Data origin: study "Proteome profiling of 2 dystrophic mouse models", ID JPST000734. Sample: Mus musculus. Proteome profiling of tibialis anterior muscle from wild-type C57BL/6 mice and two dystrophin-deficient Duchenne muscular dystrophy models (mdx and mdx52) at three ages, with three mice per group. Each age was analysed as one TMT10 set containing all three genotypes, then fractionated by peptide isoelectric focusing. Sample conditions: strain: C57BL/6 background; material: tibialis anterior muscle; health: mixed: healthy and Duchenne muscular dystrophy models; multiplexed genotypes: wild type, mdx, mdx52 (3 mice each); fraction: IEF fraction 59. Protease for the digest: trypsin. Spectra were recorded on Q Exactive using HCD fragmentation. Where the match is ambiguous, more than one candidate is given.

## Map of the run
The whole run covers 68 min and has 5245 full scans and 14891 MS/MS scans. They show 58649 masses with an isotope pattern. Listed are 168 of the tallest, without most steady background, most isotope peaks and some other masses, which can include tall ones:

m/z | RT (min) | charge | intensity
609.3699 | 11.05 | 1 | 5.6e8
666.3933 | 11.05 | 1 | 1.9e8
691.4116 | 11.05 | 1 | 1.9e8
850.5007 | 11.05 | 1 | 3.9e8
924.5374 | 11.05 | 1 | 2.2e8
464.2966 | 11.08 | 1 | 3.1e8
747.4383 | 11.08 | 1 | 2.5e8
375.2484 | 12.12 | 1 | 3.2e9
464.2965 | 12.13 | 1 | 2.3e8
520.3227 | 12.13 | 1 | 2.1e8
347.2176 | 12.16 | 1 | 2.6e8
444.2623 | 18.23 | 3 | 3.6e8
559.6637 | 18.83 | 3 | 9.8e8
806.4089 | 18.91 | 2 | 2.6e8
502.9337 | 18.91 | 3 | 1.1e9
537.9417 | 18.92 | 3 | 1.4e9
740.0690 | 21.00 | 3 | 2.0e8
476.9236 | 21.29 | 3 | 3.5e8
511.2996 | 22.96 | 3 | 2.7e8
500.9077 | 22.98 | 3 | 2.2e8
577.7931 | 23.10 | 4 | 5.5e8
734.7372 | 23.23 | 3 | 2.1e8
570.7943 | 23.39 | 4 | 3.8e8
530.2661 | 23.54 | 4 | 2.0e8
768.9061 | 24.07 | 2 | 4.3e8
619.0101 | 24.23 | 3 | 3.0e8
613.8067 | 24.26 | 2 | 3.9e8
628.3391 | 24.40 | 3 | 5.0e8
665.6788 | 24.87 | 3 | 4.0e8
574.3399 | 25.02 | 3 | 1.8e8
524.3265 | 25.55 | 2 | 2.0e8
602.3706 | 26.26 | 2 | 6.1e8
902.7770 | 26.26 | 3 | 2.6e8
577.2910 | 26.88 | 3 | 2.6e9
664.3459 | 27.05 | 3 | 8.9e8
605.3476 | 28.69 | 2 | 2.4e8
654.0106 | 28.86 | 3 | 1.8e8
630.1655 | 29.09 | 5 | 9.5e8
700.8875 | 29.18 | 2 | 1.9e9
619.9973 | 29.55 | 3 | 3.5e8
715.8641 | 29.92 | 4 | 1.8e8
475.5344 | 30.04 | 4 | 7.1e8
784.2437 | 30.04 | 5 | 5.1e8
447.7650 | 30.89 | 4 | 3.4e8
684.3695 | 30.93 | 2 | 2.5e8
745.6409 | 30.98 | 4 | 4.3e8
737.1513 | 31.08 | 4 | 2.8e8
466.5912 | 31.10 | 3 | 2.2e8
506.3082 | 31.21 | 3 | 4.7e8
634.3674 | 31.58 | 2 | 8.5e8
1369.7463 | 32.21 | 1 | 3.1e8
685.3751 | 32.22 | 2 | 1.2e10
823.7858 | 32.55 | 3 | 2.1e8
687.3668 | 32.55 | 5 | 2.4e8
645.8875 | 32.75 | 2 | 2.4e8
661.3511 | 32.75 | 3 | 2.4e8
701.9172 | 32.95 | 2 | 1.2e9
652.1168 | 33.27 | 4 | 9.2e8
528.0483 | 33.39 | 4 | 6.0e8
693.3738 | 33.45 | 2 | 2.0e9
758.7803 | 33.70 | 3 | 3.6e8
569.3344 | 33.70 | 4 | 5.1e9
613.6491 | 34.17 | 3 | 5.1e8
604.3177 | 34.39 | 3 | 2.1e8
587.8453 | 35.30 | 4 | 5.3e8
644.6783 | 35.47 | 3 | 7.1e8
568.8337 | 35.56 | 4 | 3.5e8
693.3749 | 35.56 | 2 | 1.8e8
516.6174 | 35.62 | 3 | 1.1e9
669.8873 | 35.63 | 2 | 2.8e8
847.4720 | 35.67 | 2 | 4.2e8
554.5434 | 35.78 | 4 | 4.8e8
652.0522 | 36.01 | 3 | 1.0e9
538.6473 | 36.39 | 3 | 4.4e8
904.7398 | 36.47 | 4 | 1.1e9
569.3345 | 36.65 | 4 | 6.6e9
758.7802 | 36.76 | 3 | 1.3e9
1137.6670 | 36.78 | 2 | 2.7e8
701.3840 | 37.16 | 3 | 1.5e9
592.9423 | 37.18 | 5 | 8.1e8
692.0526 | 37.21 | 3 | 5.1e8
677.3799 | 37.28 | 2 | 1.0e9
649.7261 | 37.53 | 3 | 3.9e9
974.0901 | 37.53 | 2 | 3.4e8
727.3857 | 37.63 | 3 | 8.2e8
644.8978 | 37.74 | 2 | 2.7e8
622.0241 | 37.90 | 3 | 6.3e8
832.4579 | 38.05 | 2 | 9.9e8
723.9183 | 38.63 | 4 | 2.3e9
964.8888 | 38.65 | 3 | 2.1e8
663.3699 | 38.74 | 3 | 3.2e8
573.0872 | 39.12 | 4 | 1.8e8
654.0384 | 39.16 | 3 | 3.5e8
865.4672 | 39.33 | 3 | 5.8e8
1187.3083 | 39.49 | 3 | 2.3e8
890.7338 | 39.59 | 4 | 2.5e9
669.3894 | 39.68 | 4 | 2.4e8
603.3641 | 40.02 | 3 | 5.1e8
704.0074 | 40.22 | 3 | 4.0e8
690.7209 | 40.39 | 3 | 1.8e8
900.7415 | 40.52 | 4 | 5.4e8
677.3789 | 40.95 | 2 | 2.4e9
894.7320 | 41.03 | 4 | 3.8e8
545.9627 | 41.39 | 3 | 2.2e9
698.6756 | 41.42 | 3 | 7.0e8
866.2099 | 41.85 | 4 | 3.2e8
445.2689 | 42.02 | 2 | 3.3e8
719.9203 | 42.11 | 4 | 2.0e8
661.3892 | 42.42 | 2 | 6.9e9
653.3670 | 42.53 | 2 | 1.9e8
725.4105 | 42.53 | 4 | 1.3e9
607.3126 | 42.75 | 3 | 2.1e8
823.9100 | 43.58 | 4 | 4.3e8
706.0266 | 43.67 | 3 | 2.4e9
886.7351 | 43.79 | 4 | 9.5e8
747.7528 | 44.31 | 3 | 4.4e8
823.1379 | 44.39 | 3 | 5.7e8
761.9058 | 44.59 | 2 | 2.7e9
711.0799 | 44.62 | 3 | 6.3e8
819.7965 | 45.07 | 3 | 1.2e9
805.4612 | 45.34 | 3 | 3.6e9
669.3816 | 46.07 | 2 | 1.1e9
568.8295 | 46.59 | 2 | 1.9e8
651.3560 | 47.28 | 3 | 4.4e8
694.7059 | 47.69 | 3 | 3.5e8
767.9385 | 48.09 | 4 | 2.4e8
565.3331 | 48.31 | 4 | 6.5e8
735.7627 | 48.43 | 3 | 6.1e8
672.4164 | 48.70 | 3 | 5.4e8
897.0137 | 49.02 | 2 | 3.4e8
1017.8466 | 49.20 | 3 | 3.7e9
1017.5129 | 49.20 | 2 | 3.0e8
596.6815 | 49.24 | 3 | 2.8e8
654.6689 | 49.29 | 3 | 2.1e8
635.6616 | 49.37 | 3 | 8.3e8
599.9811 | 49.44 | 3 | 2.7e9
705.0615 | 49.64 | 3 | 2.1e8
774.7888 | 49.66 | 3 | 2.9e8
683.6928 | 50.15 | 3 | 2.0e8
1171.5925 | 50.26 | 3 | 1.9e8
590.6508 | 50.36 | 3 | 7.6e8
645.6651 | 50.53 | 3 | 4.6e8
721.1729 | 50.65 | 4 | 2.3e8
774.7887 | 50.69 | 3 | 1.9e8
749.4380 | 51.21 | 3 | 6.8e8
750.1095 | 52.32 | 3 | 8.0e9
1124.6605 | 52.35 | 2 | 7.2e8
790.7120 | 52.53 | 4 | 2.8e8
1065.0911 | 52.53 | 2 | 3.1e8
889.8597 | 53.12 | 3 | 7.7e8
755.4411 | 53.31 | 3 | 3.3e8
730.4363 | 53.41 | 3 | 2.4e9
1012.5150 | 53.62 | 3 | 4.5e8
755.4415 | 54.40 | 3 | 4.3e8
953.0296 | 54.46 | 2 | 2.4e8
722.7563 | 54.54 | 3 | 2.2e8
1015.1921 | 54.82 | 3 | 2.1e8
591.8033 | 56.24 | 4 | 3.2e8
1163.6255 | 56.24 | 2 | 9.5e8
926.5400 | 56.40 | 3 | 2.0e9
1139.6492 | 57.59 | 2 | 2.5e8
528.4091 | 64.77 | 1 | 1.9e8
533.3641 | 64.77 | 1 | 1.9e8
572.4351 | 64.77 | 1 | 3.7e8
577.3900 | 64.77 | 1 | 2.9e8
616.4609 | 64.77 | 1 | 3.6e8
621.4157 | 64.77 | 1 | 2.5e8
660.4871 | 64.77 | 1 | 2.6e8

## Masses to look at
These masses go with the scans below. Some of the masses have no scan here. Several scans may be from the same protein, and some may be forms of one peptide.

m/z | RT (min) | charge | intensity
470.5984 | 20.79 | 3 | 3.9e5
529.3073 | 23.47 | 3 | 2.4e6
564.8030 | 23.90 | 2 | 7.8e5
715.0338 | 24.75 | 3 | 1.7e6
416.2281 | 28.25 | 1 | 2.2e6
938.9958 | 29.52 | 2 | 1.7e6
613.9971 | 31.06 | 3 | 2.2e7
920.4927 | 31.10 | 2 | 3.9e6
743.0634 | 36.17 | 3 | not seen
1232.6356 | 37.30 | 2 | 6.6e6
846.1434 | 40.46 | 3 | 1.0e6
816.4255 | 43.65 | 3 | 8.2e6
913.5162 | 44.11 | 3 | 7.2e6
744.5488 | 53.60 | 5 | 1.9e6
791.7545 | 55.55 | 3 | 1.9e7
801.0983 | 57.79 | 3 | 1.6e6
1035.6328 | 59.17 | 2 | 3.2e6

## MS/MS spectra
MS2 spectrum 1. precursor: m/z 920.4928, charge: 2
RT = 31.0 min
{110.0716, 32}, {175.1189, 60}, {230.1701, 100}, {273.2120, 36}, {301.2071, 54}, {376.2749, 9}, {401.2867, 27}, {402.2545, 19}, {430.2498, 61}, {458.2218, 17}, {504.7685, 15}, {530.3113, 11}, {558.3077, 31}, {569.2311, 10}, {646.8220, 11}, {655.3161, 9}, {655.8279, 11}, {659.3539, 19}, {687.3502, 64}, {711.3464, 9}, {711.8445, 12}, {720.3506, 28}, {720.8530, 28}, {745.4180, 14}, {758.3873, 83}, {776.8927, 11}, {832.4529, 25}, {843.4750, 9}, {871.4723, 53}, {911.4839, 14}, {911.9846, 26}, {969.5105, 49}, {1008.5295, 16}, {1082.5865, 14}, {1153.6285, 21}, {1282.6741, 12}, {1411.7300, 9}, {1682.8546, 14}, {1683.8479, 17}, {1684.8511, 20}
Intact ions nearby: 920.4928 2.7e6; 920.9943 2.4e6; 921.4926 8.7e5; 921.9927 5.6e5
Possible sequences: {"[TMT6plex]-AEQEAIHSSQEIIR": 0.99}
Peak identities:
175.1189 → y1
401.2867 → y3
745.4180 → y6
832.4529 → y7
969.5105 → y8
1082.5865 → y9
1153.6285 → y10
1282.6741 → y11
301.2071 → b1
430.2498 → b2
558.3077 → b3
687.3502 → b4
758.3873 → b5
871.4723 → b6
1008.5295 → b7
504.7685 → b7^2+
655.8279 → b10^2+
720.3506 → b11^2+
776.8927 → b12^2+
646.8220 → b10-H2O^2+
711.3464 → b11-H2O^2+
711.8445 → b11-NH3^2+
273.2120 → a1
402.2545 → a2
530.3113 → a3
659.3539 → a4
843.4750 → a6
911.4839 → parent-H2O^2+
911.9846 → parent-NH3^2+
458.2218 → int. SQEI
110.0716 → Imm-H
230.1701 → whole tag
720.8530 → b11^2+ isotope

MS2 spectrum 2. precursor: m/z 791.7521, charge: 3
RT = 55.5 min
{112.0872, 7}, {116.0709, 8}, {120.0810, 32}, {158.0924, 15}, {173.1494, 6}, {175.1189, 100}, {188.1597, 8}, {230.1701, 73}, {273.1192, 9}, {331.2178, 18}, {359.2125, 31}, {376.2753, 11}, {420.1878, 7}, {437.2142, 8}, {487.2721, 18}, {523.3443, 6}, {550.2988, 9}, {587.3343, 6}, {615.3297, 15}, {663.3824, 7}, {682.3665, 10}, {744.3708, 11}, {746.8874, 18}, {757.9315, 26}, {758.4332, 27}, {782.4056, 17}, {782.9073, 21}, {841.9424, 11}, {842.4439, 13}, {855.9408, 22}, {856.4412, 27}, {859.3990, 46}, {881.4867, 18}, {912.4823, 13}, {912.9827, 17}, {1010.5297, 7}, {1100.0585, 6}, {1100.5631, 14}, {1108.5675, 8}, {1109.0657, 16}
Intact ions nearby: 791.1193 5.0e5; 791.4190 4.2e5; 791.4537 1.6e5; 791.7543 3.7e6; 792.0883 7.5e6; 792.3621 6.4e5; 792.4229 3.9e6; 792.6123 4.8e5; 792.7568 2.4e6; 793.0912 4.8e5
Possible sequences: {"[TMT6plex]-EQQEDFK[TMT6plex]EAFLLFDR": 0.99}
Peak identities:
175.1189 → y1
437.2142 → y3
550.2988 → y4
663.3824 → y5
881.4867 → y7
1010.5297 → y8
757.9315 → y10^2+
359.2125 → b1
487.2721 → b2
615.3297 → b3
744.3708 → b4
859.3990 → b5
682.3665 → b7^2+
746.8874 → b8^2+
782.4056 → b9^2+
855.9408 → b10^2+
912.4823 → b11^2+
158.0924 → y1-NH3
273.1192 → y2-NH3
420.1878 → y3-NH3
331.2178 → a1
587.3343 → a3
112.0872 → Imm-R-NH3
120.0810 → Imm-F
230.1701 → whole tag
758.4332 → y10^2+ isotope
782.9073 → b9^2+ isotope
856.4412 → b10^2+ isotope
912.9827 → b11^2+ isotope

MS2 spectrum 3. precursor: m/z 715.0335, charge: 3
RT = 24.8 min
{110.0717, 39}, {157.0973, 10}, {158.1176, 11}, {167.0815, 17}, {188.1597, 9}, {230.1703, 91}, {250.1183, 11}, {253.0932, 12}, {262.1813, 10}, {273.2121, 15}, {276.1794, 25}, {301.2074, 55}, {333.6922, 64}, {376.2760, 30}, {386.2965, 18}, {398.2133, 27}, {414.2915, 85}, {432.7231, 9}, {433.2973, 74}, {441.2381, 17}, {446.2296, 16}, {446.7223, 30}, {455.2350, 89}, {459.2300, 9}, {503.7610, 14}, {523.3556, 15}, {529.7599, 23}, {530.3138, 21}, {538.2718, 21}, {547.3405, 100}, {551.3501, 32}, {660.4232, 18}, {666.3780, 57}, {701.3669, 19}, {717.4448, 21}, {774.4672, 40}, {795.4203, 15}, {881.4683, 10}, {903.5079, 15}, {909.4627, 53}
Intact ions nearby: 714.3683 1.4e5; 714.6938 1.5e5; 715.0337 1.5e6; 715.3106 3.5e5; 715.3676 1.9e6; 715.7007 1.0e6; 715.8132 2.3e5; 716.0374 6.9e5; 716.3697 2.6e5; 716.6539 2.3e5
Possible sequences: {"[TMT6plex]-AIHDENPSM[Oxidation]EGGINGK[TMT6plex]": 0.99}
Peak identities:
376.2760 → y1
433.2973 → y2
547.3405 → y3
660.4232 → y4
717.4448 → y5
774.4672 → y6
903.5079 → y7
301.2074 → b1
414.2915 → b2
551.3501 → b3
276.1794 → b3^2+
666.3780 → b4
333.6922 → b4^2+
795.4203 → b5
398.2133 → b5^2+
909.4627 → b6
455.2350 → b6^2+
503.7610 → b7^2+
530.3138 → y3-NH3
446.2296 → b6-H2O^2+
446.7223 → b6-NH3^2+
538.2718 → b8-H2O^2+
273.2121 → a1
386.2965 → a2
523.3556 → a3
881.4683 → a6
253.0932 → int. HD
110.0717 → Imm-H
230.1703 → whole tag

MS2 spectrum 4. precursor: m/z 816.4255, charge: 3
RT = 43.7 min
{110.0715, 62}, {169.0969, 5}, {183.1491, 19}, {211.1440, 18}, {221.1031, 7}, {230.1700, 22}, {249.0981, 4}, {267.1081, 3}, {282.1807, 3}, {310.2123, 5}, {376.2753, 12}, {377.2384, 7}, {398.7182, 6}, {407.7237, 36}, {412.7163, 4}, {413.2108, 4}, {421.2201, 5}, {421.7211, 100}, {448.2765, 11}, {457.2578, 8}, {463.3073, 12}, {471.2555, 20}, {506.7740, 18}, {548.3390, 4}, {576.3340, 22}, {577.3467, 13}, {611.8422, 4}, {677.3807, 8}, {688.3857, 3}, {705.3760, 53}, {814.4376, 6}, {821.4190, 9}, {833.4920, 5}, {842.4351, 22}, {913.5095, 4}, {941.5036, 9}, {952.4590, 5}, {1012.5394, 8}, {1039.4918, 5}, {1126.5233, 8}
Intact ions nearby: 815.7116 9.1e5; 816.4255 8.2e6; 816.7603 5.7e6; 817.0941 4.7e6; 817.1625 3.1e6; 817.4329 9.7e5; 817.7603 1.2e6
Possible sequences: {"[TMT6plex]-FAQEHVAPLVSSMDENSK[TMT6plex]": 0.99}
Peak identities:
376.2753 → y1
463.3073 → y2
577.3467 → y3
821.4190 → y5
952.4590 → y6
1039.4918 → y7
1126.5233 → y8
377.2384 → b1
448.2765 → b2
576.3340 → b3
705.3760 → b4
842.4351 → b5
421.7211 → b5^2+
941.5036 → b6
471.2555 → b6^2+
1012.5394 → b7
506.7740 → b7^2+
611.8422 → b9^2+
688.3857 → y4-H2O
412.7163 → b5-H2O^2+
413.2108 → b5-NH3^2+
548.3390 → a3
677.3807 → a4
814.4376 → a5
913.5095 → a6
169.0969 → int. AP
183.1491 → int. PL-CO
211.1440 → int. PL
249.0981 → int. EH-H2O
267.1081 → int. EH
282.1807 → int. APL
310.2123 → int. PLV
110.0715 → Imm-H
230.1700 → whole tag

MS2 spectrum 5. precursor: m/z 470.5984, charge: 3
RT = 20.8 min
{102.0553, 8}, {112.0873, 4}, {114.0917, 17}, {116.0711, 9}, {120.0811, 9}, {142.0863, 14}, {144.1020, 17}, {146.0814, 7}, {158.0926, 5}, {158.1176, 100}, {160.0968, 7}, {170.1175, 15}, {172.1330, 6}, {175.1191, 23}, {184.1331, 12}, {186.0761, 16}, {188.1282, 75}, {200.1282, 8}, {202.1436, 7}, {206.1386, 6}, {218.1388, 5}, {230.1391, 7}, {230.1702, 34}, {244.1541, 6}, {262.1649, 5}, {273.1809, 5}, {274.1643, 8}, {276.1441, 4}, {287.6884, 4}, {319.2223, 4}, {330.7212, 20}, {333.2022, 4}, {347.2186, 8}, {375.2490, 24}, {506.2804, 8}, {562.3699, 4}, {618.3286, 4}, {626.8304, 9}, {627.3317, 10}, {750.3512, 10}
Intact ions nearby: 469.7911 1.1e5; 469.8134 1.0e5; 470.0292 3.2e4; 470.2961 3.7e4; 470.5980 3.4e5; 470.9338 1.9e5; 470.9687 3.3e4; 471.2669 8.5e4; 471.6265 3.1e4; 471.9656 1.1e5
Possible sequences: {"[TMT6plex]-FEEDK[TMT6plex]QR": 0.90}
Peak identities:
175.1191 → y1
330.7212 → y3^2+
506.2804 → b2
750.3512 → b4
158.0926 → y1-NH3
102.0553 → Imm-E
112.0873 → Imm-R-NH3
120.0811 → Imm-F
230.1702 → whole tag

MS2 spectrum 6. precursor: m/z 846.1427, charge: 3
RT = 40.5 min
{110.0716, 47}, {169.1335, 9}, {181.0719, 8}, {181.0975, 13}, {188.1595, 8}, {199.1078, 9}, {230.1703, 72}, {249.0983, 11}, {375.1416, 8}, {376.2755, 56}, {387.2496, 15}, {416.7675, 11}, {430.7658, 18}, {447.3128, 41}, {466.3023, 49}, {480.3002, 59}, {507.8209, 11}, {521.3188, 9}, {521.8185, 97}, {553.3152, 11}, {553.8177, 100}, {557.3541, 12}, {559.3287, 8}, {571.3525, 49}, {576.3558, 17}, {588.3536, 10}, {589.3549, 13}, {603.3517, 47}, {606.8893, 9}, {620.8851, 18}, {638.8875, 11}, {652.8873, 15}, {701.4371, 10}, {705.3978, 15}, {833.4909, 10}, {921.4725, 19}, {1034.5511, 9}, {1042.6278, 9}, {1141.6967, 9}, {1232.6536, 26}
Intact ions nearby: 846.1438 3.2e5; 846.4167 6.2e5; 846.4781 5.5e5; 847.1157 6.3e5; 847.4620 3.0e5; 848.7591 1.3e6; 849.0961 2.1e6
Possible sequences: {"[TMT6plex]-K[TMT6plex]GESVM[Oxidation]VVPTLSEEEAK[TMT6plex]": 0.99}
Peak identities:
376.2755 → y1
447.3128 → y2
576.3558 → y3
705.3978 → y4
921.4725 → y6
1034.5511 → y7
1232.6536 → y9
387.2496 → b3^2+
430.7658 → b4^2+
480.3002 → b5^2+
553.8177 → b6^2+
603.3517 → b7^2+
652.8873 → b8^2+
559.3287 → y3-NH3
1042.6278 → b6-CH4SO
1141.6967 → b7-CH4SO
181.0975 → int. PT-H2O
199.1078 → int. PT
230.1703 → whole tag

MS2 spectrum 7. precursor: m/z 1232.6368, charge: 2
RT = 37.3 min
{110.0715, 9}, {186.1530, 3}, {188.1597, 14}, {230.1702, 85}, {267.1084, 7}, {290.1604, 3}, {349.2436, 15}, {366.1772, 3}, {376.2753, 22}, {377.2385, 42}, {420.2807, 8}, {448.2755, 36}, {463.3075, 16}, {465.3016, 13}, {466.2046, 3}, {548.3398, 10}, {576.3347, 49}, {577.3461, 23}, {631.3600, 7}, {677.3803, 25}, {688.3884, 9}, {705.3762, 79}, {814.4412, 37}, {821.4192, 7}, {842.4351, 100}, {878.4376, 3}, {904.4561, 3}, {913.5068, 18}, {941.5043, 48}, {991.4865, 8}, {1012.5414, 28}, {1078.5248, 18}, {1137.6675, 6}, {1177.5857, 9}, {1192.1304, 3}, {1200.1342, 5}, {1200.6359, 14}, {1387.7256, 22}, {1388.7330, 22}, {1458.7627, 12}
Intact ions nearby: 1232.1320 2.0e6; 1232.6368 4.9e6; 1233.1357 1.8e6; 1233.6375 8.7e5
Possible sequences: {"[TMT6plex]-FAQEHVAPLVSSM[Oxidation]DENSK[TMT6plex] via the M+1 peak": 0.90, "[TMT6plex]-FAQEHVAP[Oxidation]LVSSMDENSK[TMT6plex] via the M+1 peak": 0.10}
Same sequence; the site is what is uncertain.
Peak identities for the first candidate:
376.2753 → y1
463.3075 → y2
577.3461 → y3
821.4192 → y5
377.2385 → b1
448.2755 → b2
576.3347 → b3
705.3762 → b4
842.4351 → b5
941.5043 → b6
1012.5414 → b7
688.3884 → y4-H2O
904.4561 → y6-CH4SO
991.4865 → y7-CH4SO
1078.5248 → y8-CH4SO
1177.5857 → y9-CH4SO
1387.7256 → y11-CH4SO
1458.7627 → y12-CH4SO
349.2436 → a1
420.2807 → a2
548.3398 → a3
677.3803 → a4
814.4412 → a5
913.5068 → a6
1200.1342 → parent-CH4SO^2+
267.1084 → int. EH
366.1772 → int. EHV
466.2046 → int. AQEH
110.0715 → Imm-H
230.1702 → whole tag
1200.6359 → parent-CH4SO^2+ isotope
1388.7330 → y11-CH4SO isotope

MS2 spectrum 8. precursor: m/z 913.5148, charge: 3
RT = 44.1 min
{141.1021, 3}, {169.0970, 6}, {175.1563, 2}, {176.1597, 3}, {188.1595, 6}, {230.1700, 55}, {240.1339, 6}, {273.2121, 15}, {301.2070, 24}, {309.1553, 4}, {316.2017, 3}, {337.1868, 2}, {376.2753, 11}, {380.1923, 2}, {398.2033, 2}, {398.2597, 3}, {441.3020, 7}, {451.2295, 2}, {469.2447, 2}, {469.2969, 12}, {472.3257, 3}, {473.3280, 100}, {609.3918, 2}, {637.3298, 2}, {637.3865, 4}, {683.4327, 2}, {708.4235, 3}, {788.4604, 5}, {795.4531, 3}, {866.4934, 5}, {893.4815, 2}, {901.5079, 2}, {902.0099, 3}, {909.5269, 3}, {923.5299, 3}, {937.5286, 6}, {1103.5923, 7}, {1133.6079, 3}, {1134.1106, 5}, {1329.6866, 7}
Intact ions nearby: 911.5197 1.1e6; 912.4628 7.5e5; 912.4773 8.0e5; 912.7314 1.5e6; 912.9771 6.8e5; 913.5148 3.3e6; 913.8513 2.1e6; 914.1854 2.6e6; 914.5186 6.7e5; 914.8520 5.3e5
Possible sequences: {"[TMT6plex]-APAPAASAAPEPLK[TMT6plex]DSAFDPK[TMT6plex]": 0.99}
Peak identities:
376.2753 → y1
473.3280 → y2
788.4604 → y10^2+
901.5079 → y12^2+
301.2070 → b1
398.2597 → b2
469.2969 → b3
637.3865 → b5
708.4235 → b6
795.4531 → b7
866.4934 → b8
937.5286 → b9
923.5299 → b15^2+
1133.6079 → b19^2+
273.2121 → a1
441.3020 → a3
609.3918 → a5
141.1021 → int. PA-CO
169.0970 → int. PA
240.1339 → int. APA
337.1868 → int. PAPA
398.2033 → int. PAASA
683.4327 → int. PLK[TMT6plex]D
909.5269 → int. PEPLK[TMT6plex]D
230.1700 → whole tag
902.0099 → y12^2+ isotope
1134.1106 → b19^2+ isotope

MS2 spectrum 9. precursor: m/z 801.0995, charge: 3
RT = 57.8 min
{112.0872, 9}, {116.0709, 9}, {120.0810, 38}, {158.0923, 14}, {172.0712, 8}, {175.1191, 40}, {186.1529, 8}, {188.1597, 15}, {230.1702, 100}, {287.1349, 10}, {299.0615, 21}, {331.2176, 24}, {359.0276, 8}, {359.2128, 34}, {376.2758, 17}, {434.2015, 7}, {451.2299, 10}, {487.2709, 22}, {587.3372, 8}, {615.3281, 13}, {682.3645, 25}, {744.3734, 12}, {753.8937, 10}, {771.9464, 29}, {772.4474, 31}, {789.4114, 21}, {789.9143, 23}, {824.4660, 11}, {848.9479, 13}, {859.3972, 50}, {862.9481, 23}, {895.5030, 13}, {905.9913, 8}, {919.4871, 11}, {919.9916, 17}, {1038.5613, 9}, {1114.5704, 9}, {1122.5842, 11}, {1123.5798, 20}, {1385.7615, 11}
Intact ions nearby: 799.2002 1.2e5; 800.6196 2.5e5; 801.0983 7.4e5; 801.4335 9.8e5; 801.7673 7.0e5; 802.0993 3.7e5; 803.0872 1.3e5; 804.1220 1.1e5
Possible sequences: unknown

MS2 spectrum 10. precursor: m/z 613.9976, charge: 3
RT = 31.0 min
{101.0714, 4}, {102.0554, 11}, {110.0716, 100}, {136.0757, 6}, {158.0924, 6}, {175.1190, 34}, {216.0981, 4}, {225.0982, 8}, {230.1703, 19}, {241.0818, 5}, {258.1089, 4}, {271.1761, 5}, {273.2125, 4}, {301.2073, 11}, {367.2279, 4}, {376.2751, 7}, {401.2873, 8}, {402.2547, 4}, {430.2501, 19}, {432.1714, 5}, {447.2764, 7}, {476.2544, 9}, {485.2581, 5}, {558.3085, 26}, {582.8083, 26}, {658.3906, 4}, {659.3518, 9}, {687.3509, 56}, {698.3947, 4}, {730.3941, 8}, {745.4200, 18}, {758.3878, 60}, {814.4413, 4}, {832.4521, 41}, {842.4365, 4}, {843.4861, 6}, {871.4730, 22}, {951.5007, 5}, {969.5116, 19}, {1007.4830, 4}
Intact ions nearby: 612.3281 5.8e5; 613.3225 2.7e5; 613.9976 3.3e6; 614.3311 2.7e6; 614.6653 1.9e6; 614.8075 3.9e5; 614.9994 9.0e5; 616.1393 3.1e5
Same neutral mass as scan 1, in a different charge state and at about the same time. Recurring here: that scan's b4, b5, b6, y1, y3, y6, y7 and y8.
Possible sequences: {"[TMT6plex]-AEQEAIHSSQEIIR": 0.99}
Peak identities:
175.1190 → y1
401.2873 → y3
658.3906 → y5
745.4200 → y6
832.4521 → y7
969.5116 → y8
485.2581 → y8^2+
301.2073 → b1
430.2501 → b2
558.3085 → b3
687.3509 → b4
758.3878 → b5
871.4730 → b6
158.0924 → y1-NH3
271.1761 → y2-NH3
814.4413 → y7-H2O
951.5007 → y8-H2O
476.2544 → y8-H2O^2+
273.2125 → a1
402.2547 → a2
659.3518 → a4
730.3941 → a5
216.0981 → int. SQ
225.0982 → int. HS
258.1089 → int. EQ
432.1714 → int. SSQE
101.0714 → Imm-Q
102.0554 → Imm-E
110.0716 → Imm-H
230.1703 → whole tag

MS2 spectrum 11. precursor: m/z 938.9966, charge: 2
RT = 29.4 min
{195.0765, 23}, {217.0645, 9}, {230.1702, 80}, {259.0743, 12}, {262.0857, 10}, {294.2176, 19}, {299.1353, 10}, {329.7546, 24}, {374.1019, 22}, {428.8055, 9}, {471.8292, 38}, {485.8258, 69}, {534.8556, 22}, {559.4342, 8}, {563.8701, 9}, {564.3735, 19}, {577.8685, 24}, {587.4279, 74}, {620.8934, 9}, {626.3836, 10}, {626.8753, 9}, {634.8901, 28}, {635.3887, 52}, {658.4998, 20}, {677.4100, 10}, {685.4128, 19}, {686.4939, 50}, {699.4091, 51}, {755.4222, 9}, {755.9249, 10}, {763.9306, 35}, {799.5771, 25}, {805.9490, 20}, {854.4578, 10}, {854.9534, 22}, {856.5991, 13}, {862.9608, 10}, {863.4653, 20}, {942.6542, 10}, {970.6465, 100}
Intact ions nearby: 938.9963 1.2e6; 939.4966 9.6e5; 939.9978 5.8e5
Possible sequences: {"[TMT6plex]-K[TMT6plex]VLGNPSNEEM[Oxidation]NA": 0.99}
Peak identities:
587.4279 → b1
686.4939 → b2
799.5771 → b3
856.5991 → b4
970.6465 → b5
577.8685 → b7^2+
634.8901 → b8^2+
699.4091 → b9^2+
763.9306 → b10^2+
755.4222 → b10-NH3^2+
559.4342 → a1
658.4998 → a2
942.6542 → a5
262.0857 → int. M[Oxidation]N
299.1353 → int. NPS
230.1702 → whole tag
755.9249 → b10-NH3^2+ isotope

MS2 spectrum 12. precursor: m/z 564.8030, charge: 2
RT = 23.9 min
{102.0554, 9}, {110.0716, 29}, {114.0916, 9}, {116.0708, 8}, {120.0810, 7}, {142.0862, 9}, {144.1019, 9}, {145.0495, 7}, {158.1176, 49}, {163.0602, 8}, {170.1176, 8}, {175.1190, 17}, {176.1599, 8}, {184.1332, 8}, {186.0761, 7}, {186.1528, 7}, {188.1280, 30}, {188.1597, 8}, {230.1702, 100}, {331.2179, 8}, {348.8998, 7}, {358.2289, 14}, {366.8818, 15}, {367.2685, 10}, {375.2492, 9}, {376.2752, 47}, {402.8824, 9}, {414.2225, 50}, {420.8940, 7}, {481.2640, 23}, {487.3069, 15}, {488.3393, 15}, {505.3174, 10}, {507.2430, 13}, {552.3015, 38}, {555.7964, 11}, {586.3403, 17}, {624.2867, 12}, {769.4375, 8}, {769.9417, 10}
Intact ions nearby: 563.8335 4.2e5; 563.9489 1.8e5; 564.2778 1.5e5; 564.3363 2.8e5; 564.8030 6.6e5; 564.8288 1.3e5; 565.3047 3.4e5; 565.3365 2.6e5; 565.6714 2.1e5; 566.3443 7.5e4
Possible sequences: unidentified

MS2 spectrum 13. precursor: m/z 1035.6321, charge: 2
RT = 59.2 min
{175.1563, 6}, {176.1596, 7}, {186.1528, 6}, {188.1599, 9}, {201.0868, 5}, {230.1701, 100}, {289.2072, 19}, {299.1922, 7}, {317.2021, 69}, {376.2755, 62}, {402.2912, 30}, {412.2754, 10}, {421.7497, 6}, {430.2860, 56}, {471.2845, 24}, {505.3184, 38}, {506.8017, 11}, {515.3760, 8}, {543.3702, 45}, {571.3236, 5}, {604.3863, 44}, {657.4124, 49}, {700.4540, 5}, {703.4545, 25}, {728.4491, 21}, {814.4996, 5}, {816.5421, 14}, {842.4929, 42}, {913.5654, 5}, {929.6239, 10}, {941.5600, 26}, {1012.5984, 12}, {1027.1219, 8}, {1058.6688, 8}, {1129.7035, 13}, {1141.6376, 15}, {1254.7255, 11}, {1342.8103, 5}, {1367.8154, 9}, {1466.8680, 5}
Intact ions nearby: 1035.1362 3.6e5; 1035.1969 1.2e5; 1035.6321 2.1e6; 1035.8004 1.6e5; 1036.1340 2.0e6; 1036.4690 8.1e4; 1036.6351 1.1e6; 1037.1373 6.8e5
Possible sequences: {"[TMT6plex]-SILNANVAELLVVEK[TMT6plex]": 0.99}
Peak identities:
376.2755 → y1
505.3184 → y2
604.3863 → y3
703.4545 → y4
816.5421 → y5
929.6239 → y6
1058.6688 → y7
1129.7035 → y8
1342.8103 → y10
317.2021 → b1
430.2860 → b2
543.3702 → b3
657.4124 → b4
728.4491 → b5
842.4929 → b6
941.5600 → b7
1012.5984 → b8
1141.6376 → b9
1254.7255 → b10
1367.8154 → b11
1466.8680 → b12
412.2754 → b2-H2O
289.2072 → a1
402.2912 → a2
515.3760 → a3
700.4540 → a5
814.4996 → a6
913.5654 → a7
1027.1219 → parent-NH3^2+
201.0868 → int. AE
230.1701 → whole tag

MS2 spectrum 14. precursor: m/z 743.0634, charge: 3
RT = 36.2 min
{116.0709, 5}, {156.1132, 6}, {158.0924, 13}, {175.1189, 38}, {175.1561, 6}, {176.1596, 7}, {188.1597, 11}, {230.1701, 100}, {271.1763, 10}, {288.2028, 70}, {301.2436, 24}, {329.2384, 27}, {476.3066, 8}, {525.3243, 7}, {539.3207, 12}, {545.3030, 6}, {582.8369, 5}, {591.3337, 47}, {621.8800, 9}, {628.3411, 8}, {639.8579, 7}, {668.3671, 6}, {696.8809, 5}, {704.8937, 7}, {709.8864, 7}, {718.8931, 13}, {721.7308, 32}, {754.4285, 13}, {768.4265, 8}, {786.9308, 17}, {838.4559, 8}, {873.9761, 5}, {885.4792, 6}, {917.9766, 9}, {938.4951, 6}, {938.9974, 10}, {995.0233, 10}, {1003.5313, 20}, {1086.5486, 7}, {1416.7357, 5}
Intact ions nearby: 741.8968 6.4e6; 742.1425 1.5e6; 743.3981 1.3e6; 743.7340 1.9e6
Possible sequences: {"[TMT6plex]-VFDK[TMT6plex]ESNGTVM[Oxidation]GAELR": 0.99}
Peak identities:
175.1189 → y1
288.2028 → y2
545.3030 → y5
329.2384 → b1
476.3066 → b2
591.3337 → b3
539.3207 → b5^2+
582.8369 → b6^2+
639.8579 → b7^2+
668.3671 → b8^2+
718.8931 → b9^2+
768.4265 → b10^2+
158.0924 → y1-NH3
271.1763 → y2-NH3
628.3411 → y6-CH4SO
885.4792 → y9-CH4SO
1086.5486 → y11-CH4SO
709.8864 → b9-H2O^2+
301.2436 → a1
721.7308 → parent-CH4SO^3+
230.1701 → whole tag

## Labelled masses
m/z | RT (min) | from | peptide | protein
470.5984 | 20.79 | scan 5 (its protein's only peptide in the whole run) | [TMT6plex]-FEEDK[TMT6plex]QR | Rrp7a (rests on one peptide)
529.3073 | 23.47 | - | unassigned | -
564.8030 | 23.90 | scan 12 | unassigned | -
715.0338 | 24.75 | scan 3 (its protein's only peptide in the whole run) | [TMT6plex]-AIHDENPSM[Oxidation]EGGINGK[TMT6plex] | Dnmt1 (rests on one peptide)
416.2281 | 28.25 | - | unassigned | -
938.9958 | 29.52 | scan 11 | [TMT6plex]-K[TMT6plex]VLGNPSNEEM[Oxidation]NA | Myl1
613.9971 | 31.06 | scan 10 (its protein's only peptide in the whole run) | [TMT6plex]-AEQEAIHSSQEIIR | Xirp2 (rests on one peptide)
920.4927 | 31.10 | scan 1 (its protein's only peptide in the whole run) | [TMT6plex]-AEQEAIHSSQEIIR | Xirp2 (rests on one peptide)
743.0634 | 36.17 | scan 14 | [TMT6plex]-VFDK[TMT6plex]ESNGTVM[Oxidation]GAELR | Myl4
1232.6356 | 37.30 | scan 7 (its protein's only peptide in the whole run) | [TMT6plex]-FAQEHVAPLVSSM[Oxidation]DENSK[TMT6plex] via the M+1 peak (site uncertain) | Acadsb (rests on one peptide)
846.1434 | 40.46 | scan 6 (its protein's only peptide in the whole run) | [TMT6plex]-K[TMT6plex]GESVM[Oxidation]VVPTLSEEEAK[TMT6plex] | Prdx6 (rests on one peptide)
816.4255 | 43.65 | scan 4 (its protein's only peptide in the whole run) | [TMT6plex]-FAQEHVAPLVSSMDENSK[TMT6plex] | Acadsb (rests on one peptide)
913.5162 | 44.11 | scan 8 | [TMT6plex]-APAPAASAAPEPLK[TMT6plex]DSAFDPK[TMT6plex] | Myl4
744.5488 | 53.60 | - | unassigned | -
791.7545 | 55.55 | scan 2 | [TMT6plex]-EQQEDFK[TMT6plex]EAFLLFDR | Myl1
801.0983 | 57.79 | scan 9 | unassigned | -
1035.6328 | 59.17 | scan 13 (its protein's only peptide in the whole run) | [TMT6plex]-SILNANVAELLVVEK[TMT6plex] | Tfb1m (rests on one peptide)

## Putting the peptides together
- Scans 2 and 11: 2 peptides of Myosin light chain 1/3, skeletal muscle isoform (Myl1, P05977). These scans cover residues 44-58 and 87-99 of its 188 residues.
- Scans 8 and 14: 2 peptides of Myosin light chain 4 (Myl4, P09541). These scans cover residues 18-38 and 137-152 of its 193 residues.